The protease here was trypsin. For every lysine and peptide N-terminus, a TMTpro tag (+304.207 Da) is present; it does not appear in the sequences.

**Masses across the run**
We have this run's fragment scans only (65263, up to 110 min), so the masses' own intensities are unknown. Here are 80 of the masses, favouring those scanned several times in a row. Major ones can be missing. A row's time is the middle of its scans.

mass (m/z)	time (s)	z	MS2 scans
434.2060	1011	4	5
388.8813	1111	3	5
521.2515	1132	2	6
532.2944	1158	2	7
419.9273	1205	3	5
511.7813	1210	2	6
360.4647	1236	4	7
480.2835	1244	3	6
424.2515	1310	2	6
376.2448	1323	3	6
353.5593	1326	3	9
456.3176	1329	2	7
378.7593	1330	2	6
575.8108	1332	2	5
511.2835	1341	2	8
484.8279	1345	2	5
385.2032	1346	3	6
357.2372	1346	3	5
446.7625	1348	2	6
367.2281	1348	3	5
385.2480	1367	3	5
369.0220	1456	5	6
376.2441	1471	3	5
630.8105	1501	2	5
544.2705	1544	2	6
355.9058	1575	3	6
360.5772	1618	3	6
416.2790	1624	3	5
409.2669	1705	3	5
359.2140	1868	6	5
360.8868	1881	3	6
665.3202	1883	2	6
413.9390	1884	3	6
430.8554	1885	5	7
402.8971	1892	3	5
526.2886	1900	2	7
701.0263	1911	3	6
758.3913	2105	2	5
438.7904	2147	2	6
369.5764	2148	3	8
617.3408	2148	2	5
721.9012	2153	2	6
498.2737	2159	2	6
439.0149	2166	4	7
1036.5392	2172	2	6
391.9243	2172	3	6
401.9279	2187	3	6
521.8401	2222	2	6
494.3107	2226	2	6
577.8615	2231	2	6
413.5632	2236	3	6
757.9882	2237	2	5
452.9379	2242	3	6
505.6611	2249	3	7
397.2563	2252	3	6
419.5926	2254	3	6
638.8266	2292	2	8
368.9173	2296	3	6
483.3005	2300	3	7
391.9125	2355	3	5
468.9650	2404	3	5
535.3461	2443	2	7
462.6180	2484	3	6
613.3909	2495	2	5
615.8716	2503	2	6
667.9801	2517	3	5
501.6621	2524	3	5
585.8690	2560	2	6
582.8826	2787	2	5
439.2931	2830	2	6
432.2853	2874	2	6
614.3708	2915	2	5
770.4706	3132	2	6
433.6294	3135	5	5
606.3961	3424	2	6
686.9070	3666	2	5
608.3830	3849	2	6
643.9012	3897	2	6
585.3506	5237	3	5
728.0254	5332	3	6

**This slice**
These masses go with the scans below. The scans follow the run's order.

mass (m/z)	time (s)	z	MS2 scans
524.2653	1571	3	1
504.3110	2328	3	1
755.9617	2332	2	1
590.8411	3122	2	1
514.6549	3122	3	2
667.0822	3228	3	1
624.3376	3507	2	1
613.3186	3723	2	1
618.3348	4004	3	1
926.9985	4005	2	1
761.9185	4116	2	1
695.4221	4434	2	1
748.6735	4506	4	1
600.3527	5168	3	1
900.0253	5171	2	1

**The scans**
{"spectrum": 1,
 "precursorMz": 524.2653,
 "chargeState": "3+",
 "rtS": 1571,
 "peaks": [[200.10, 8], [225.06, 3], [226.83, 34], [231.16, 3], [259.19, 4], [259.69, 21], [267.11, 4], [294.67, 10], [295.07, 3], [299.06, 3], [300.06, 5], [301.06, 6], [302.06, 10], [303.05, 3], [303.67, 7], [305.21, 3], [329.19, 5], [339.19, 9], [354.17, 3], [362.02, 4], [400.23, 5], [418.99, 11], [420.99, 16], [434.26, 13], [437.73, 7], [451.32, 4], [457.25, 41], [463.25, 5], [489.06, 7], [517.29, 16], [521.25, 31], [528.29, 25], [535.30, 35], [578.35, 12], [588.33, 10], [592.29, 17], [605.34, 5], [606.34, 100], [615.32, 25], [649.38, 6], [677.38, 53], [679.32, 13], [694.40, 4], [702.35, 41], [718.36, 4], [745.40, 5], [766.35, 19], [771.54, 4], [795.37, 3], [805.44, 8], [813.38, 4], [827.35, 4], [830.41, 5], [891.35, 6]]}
Likeliest peptide: ETAAQSSAGAAM(+15.99)R
ID confidence: firm
Fragment assignments: 606.34 b3+; 677.38 b4+; 702.35 y8-CH4SO+; 457.25 y5-CH4SO+; 535.30 b2+; 521.25 y5+; 528.29 y6-CH4SO+; 615.32 y7-CH4SO+; 766.35 y8+; 592.29 y6+; 517.29 b2-H2O+; 434.26 b1+; 679.32 y7+; 578.35 a3+; 588.33 b3-H2O+; 200.10 internal AQ; 805.44 b5+; 649.38 a4+; 830.41 y9-CH4SO+; 400.23 y4-CH4SO+; 329.19 y3-CH4SO+; 305.21 whole tag

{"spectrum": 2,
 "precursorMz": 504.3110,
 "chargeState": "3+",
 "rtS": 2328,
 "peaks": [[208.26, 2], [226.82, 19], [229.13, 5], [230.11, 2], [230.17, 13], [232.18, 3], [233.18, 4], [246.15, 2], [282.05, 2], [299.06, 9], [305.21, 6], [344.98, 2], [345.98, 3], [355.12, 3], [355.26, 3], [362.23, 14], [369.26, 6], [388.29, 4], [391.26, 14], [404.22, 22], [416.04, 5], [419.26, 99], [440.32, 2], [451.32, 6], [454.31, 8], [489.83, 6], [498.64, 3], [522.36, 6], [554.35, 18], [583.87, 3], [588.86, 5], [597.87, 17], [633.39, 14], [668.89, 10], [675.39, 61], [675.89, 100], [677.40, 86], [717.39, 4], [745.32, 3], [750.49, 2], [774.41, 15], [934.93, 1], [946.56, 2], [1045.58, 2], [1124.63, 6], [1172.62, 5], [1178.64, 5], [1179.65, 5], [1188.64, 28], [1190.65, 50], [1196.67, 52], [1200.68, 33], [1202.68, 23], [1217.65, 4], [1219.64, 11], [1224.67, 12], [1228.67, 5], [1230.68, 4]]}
Likeliest peptide: KGLAESAAR
ID confidence: good
Fragment assignments: 404.22 y4+; 554.35 b5++; 597.87 b6++; 774.41 y8+; 633.39 b7++; 454.31 b3++; 305.21 whole tag; 489.83 b4++; 369.26 b1++; 588.86 b6-H2O++; 229.13 y2-NH3+; 717.39 y7+; 246.15 y2+

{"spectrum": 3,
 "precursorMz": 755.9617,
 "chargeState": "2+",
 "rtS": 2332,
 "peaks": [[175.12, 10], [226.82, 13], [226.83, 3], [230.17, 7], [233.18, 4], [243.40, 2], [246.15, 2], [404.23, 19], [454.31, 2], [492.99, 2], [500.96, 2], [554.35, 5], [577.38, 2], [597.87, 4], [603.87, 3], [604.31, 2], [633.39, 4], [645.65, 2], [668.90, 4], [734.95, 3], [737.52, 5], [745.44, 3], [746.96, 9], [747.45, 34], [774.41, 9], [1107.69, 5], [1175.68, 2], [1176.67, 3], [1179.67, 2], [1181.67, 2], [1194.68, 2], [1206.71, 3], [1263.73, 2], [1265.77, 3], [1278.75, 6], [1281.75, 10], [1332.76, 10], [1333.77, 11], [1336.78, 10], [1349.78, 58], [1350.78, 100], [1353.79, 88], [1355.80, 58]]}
The same neutral mass as scan 2, in a different charge state and at about the same time. Recurring here: that scan's b5++, b6++, b7++, y2+, y4+ and y8+.
Likeliest peptide: KGLAESAAR
ID confidence: firm
Fragment assignments: 747.45 p-NH3++; 404.23 y4+; 175.12 y1+; 746.96 p-H2O++; 774.41 y8+; 554.35 b5++; 1107.69 b5+; 737.52 b1+; 633.39 b7++; 597.87 b6++; 668.90 b8++; 1265.77 b7+; 246.15 y2+; 604.31 y6+

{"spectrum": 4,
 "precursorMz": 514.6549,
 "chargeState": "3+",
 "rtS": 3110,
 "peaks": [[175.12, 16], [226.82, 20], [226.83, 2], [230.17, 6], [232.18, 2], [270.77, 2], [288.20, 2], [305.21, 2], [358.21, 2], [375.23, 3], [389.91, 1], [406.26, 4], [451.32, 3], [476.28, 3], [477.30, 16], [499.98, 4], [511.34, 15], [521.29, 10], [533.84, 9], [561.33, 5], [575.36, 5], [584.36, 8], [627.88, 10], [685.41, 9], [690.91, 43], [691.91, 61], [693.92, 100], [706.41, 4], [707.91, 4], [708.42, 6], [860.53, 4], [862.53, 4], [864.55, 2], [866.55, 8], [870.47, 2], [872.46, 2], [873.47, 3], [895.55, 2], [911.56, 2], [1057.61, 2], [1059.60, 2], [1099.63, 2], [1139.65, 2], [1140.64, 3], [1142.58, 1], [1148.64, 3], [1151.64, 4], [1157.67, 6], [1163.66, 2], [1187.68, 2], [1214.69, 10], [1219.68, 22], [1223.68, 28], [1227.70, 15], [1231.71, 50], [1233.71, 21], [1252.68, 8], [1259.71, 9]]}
Likeliest peptide: TDKLTSLR
ID confidence: firm
Fragment assignments: 477.30 b3++; 175.12 y1+; 511.34 y6++; 521.29 b2+; 627.88 b6++; 533.84 b4++; 584.36 b5++; 575.36 b5-H2O++; 406.26 b1+; 476.28 y4+; 375.23 y3+; 305.21 whole tag; 288.20 y2+; 358.21 y3-NH3+

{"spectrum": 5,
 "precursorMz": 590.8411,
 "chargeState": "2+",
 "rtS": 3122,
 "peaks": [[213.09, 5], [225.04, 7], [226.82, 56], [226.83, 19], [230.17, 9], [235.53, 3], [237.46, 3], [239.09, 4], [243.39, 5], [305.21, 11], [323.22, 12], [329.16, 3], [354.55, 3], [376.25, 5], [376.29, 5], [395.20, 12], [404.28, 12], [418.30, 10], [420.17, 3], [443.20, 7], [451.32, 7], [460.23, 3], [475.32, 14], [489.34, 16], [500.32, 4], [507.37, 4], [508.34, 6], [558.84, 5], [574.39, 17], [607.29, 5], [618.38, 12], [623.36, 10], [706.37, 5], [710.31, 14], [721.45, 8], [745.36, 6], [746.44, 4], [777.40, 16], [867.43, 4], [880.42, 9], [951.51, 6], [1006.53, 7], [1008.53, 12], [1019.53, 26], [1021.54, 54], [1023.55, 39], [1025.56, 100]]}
Likeliest peptide: VAVFNNGR
ID confidence: firm
Fragment assignments: 574.39 b3+; 777.40 y7+; 475.32 b2+; 404.28 b1+; 305.21 whole tag; 721.45 b4+; 443.20 y4-NH3+; 607.29 y5+; 376.29 a1+; 706.37 y6+; 460.23 y4+; 329.16 y3-NH3+

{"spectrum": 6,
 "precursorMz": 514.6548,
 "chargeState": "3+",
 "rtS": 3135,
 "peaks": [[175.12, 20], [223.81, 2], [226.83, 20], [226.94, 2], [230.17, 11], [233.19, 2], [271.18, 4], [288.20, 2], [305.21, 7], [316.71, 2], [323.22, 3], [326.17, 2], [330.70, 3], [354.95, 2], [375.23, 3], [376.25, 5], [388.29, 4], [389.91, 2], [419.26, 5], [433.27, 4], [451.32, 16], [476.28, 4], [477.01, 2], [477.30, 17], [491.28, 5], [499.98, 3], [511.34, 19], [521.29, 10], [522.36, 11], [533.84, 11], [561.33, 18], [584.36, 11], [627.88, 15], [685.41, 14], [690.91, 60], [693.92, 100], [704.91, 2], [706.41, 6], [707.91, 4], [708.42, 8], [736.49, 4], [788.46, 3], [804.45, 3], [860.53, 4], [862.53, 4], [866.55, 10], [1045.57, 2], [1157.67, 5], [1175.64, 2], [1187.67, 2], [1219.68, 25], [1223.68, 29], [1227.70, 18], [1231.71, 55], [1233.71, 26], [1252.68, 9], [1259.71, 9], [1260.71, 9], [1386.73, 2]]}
The same precursor as scan 4 and at about the same time. Recurring here: that scan's b4++, b5++, b6++, y1+, y2+, y3+, y4+ and y6++.
Likeliest peptide: TDKLTSLR
ID confidence: firm
Fragment assignments: 175.12 y1+; 511.34 y6++; 477.30 b3++; 627.88 b6++; 584.36 b5++; 533.84 b4++; 521.29 b2+; 305.21 whole tag; 476.28 y4+; 271.18 y2-NH3+; 375.23 y3+; 288.20 y2+

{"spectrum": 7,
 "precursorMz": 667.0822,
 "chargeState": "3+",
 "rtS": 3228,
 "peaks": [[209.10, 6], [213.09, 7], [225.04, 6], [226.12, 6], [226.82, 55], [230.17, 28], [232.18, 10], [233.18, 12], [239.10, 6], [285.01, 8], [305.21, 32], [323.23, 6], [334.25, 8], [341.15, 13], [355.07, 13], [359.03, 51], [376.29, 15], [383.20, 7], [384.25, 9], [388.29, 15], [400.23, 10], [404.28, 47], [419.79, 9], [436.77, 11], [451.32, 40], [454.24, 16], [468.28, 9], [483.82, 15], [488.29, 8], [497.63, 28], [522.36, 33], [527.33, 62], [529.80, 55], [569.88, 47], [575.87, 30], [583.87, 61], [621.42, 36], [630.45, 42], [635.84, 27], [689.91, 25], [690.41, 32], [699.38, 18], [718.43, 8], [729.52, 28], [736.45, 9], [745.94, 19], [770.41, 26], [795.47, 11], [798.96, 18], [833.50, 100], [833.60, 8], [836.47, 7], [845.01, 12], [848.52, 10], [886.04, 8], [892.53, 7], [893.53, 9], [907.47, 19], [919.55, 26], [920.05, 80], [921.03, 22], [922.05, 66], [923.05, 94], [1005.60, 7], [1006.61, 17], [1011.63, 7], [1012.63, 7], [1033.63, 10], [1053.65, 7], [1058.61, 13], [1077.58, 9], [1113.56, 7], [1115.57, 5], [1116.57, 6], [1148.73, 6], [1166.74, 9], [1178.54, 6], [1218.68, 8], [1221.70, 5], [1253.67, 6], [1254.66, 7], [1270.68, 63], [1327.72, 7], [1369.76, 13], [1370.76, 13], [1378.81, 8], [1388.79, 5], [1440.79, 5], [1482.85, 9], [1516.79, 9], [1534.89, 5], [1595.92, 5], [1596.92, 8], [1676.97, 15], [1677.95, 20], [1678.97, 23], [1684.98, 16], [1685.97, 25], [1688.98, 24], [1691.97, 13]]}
Likeliest peptide: TKQSLPDVAK
ID confidence: firm
Fragment assignments: 833.50 y5+; 527.33 b4++; 583.87 b5++; 451.32 y1+; 621.42 y3+; 522.36 y2+; 690.41 b7++ 13C; 305.21 whole tag; 689.91 b7++; 483.82 b3++; 1033.63 y7+; 1166.74 b5+; 736.45 y4+; 419.79 b2++; 1378.81 b7+; 1053.65 b4+; 1148.73 b5-H2O+

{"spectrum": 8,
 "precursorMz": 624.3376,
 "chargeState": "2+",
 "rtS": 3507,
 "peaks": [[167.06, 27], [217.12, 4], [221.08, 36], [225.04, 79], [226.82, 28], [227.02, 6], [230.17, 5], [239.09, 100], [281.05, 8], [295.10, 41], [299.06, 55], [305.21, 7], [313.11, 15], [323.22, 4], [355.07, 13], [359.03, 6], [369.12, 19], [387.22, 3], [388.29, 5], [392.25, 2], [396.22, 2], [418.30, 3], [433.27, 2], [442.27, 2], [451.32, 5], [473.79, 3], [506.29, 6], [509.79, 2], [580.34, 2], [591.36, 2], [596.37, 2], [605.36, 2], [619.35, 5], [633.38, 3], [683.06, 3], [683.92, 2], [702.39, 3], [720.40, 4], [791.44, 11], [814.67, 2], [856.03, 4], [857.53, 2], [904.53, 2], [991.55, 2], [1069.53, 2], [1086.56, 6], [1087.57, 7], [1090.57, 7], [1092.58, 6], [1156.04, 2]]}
Likeliest peptide: AGWTALSTH
ID confidence: good
Fragment assignments: 791.44 b5+; 305.21 whole tag; 619.35 b3+; 720.40 b4+; 702.39 b4-H2O+; 991.55 b7+; 904.53 b6+; 433.27 b2+; 591.36 a3+

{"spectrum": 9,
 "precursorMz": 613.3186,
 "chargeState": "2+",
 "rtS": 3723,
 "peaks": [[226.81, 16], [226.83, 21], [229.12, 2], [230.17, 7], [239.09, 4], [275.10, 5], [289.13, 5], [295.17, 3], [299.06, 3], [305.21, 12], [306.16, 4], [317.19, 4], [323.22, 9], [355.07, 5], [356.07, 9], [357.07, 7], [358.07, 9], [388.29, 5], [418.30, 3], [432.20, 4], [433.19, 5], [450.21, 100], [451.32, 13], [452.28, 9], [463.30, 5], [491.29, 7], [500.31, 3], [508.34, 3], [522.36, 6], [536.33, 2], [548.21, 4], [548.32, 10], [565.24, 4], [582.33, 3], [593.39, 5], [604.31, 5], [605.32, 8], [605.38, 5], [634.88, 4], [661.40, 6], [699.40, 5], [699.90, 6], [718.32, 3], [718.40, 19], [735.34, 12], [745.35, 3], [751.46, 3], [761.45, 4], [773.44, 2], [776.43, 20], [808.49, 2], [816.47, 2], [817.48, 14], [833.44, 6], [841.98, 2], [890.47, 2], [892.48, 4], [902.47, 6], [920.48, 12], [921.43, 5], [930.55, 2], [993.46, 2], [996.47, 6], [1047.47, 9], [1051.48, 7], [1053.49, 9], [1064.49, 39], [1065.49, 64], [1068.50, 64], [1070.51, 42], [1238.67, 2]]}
Likeliest peptide: WGLDGSMR
ID confidence: firm
Fragment assignments: 450.21 y4+; 776.43 b4+; 305.21 whole tag; 735.34 y7+; 920.48 b6+; 548.32 b2+; 491.29 b1+; 833.44 b5+; 661.40 b3+; 902.47 b6-H2O+; 289.13 y2-NH3+; 463.30 a1+; 433.19 y4-NH3+; 604.31 p-H2O++; 565.24 y5+; 306.16 y2+; 548.21 y5-NH3+; 892.48 a6+; 432.20 y4-H2O+; 718.32 y7-NH3+

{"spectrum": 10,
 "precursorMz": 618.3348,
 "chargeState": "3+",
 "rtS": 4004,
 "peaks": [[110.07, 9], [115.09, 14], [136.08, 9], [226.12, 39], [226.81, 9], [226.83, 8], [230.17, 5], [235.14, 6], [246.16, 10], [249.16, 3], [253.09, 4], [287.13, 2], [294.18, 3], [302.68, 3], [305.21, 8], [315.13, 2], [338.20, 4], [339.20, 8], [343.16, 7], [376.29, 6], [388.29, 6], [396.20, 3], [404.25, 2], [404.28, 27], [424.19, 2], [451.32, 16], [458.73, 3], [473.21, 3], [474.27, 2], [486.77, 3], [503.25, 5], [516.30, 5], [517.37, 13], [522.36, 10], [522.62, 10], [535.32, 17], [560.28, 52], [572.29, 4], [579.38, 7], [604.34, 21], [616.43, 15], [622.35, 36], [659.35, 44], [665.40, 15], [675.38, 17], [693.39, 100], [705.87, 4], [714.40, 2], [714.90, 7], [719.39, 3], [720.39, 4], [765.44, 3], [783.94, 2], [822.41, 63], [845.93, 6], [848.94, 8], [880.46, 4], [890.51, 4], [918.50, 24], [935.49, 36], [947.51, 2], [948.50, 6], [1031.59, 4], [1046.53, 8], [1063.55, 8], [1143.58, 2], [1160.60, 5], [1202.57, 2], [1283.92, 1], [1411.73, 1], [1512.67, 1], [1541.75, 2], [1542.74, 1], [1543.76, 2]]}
Likeliest peptide: VMSAPQLYVGQEAR
ID confidence: firm
Fragment assignments: 693.39 b4+; 822.41 y7+; 560.28 y5+; 659.35 y6+; 226.12 internal PQ; 935.49 y8+; 622.35 b3+; 404.28 b1+; 918.50 b6+; 604.34 b3-H2O+; 535.32 b2+; 675.38 b4-H2O+; 665.40 a4+; 246.16 y2+; 136.08 Y immonium; 1063.55 y9+; 1046.53 y9-NH3+; 305.21 whole tag; 339.20 internal PQL; 376.29 a1+; 1160.60 y10+; 503.25 y4+; 572.29 y10-NH3++; 890.51 a6+; 1031.59 b7+; 315.13 internal GQE; 1143.58 y10-NH3+

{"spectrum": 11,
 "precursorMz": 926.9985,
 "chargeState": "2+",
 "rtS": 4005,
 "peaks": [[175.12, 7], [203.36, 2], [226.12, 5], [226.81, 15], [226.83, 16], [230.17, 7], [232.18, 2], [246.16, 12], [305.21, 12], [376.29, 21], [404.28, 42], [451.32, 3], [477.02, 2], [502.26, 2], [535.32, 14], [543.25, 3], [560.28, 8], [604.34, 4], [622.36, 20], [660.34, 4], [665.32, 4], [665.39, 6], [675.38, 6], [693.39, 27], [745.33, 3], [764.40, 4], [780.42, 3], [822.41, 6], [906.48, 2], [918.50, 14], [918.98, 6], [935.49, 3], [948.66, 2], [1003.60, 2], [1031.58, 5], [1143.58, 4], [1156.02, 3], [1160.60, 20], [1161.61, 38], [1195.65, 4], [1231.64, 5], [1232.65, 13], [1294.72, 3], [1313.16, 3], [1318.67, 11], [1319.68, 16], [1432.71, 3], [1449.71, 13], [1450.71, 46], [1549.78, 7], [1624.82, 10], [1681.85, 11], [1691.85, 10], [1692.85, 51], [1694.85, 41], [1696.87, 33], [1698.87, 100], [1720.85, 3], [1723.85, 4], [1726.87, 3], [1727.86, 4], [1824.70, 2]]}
The same neutral mass as scan 10, at another charge and at about the same time. Shared peaks include scan 10's b4+, b6+, b7+, y2+, y5+, y7+, y8+ and y10+.
Likeliest peptide: VMSAPQLYVGQEAR
ID confidence: firm
Fragment assignments: 404.28 b1+; 693.39 b4+; 376.29 a1+; 1160.60 y10+; 622.36 b3+; 1319.68 y12+ 13C; 535.32 b2+; 918.50 b6+; 1449.71 y13+; 246.16 y2+; 305.21 whole tag; 1318.67 y12+; 560.28 y5+; 175.12 y1+; 665.39 a4+; 822.41 y7+; 675.38 b4-H2O+; 1031.58 b7+; 1231.64 y11+; 604.34 b3-H2O+; 1143.58 y10-NH3+; 935.49 y8+; 543.25 y5-NH3+; 502.26 internal PQLY; 1003.60 a7+

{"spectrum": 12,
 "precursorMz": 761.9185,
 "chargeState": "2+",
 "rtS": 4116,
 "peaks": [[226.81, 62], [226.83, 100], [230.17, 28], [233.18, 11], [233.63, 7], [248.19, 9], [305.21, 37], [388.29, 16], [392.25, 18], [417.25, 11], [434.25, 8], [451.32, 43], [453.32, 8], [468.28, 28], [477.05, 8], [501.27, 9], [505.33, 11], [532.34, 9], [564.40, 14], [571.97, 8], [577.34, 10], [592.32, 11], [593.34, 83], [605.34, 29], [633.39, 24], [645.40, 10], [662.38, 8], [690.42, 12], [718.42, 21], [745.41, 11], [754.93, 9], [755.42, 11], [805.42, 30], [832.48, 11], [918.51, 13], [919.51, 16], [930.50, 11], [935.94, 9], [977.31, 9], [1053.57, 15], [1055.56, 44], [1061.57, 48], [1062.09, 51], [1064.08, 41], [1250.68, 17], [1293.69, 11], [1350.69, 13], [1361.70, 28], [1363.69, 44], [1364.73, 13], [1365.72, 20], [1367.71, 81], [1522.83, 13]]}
Likeliest peptide: YHLPDAISFR
ID confidence: firm
Fragment assignments: 593.34 y5+; 1055.56 y9+; 305.21 whole tag; 805.42 y7+; 605.34 b2+; 468.28 b1+; 718.42 b3+; 918.51 y8+; 1522.83 p+; 690.42 a3+; 592.32 b8-H2O++; 930.50 b5+; 577.34 a2+; 501.27 b6++

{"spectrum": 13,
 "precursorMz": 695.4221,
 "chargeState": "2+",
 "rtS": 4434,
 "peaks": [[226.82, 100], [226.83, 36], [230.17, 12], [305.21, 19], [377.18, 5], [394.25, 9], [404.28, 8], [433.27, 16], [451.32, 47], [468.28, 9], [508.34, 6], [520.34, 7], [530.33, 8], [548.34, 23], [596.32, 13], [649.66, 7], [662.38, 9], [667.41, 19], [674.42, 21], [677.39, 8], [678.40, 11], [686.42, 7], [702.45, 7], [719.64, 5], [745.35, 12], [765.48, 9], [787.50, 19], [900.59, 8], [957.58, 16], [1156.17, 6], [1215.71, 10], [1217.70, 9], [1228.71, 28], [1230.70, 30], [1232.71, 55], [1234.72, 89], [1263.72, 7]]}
Likeliest peptide: QLQILLSDR
ID confidence: good
Fragment assignments: 674.42 b3+; 787.50 b4+; 305.21 whole tag; 957.58 y8+; 433.27 b1+; 1215.71 b8+; 900.59 b5+; 686.42 p-H2O++; 377.18 y3+

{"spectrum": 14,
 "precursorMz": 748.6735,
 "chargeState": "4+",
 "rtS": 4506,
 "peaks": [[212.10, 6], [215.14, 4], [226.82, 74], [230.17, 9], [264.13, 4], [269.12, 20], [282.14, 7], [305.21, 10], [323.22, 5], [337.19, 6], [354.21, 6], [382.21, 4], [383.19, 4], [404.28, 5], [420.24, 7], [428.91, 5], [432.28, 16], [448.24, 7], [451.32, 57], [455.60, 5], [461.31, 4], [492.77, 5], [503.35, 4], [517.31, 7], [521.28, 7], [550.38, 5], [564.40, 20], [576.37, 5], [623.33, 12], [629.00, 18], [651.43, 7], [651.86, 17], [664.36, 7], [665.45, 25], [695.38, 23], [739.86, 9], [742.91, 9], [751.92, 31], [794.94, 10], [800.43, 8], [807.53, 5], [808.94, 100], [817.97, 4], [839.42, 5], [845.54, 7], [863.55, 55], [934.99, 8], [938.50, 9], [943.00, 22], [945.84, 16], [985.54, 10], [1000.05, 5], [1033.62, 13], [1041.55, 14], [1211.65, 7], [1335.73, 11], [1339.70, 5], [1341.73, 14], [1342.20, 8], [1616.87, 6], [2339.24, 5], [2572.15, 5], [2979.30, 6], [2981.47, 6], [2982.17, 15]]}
Likeliest peptide: DKYGTESLNPNGLMPTTLK
ID confidence: firm
Fragment assignments: 808.94 b9++; 451.32 y1+; 863.55 y5+; 751.92 b8++; 665.45 y3+; 695.38 b7++; 943.00 b12++; 269.12 internal PNG; 564.40 y2+; 651.86 b6++; 432.28 y5++; 305.21 whole tag; 742.91 b8-H2O++; 800.43 b9-NH3++; 420.24 b1+; 845.54 y5-H2O+; 1616.87 b9+; 212.10 internal NP; 382.21 internal PNGL; 215.14 internal TL

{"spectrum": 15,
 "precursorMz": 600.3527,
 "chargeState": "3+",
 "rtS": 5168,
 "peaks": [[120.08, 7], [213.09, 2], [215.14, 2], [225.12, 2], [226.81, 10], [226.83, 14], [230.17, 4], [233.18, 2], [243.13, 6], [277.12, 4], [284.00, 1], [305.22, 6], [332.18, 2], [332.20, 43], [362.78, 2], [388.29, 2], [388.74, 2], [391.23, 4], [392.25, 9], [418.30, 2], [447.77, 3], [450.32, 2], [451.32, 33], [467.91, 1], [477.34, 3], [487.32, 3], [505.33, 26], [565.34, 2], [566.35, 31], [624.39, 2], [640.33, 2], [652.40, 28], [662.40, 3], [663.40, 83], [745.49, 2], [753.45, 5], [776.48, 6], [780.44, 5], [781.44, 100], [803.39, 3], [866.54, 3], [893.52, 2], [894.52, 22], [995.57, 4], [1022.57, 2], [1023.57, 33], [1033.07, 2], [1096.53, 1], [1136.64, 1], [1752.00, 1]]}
Likeliest peptide: SIFELELPDK
ID confidence: firm
Fragment assignments: 781.44 b4+; 663.40 y3+; 332.20 y3++; 451.32 y1+; 1023.57 b6+; 566.35 y2+; 652.40 b3+; 505.33 b2+; 894.52 b5+; 392.25 b1+; 120.08 F immonium; 243.13 internal EL; 776.48 y4+; 305.22 whole tag; 753.45 a4+; 995.57 a6+; 277.12 internal FE; 487.32 b2-H2O+; 866.54 a5+; 477.34 a2+; 388.74 y4++; 215.14 internal EL-CO; 213.09 internal PD; 225.12 internal EL-H2O

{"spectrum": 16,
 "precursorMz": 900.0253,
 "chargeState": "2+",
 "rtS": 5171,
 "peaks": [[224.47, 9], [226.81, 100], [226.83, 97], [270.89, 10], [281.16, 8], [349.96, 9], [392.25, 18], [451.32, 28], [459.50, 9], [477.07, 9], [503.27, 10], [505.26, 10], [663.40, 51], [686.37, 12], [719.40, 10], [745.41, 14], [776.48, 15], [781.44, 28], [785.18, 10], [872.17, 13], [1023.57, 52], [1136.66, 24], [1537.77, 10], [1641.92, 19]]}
Same neutral mass as scan 15, at another charge and at about the same time. The peaks in common include that scan's b1+, b4+, b6+, y1+, y3+ and y4+.
Likeliest peptide: SIFELELPDK
ID confidence: firm
Fragment assignments: 1023.57 b6+; 663.40 y3+; 781.44 b4+; 451.32 y1+; 1136.66 b7+; 392.25 b1+; 776.48 y4+

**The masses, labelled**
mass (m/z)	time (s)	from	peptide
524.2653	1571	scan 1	ETAAQSSAGAAM(+15.99)R
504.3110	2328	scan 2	KGLAESAAR
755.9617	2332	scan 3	KGLAESAAR
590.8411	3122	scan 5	VAVFNNGR
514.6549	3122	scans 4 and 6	TDKLTSLR
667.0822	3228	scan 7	TKQSLPDVAK
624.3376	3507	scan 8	AGWTALSTH
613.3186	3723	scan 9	WGLDGSMR
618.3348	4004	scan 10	VMSAPQLYVGQEAR
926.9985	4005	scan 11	VMSAPQLYVGQEAR
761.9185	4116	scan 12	YHLPDAISFR
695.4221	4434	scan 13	QLQILLSDR
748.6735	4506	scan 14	DKYGTESLNPNGLMPTTLK
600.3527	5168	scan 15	SIFELELPDK
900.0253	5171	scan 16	SIFELELPDK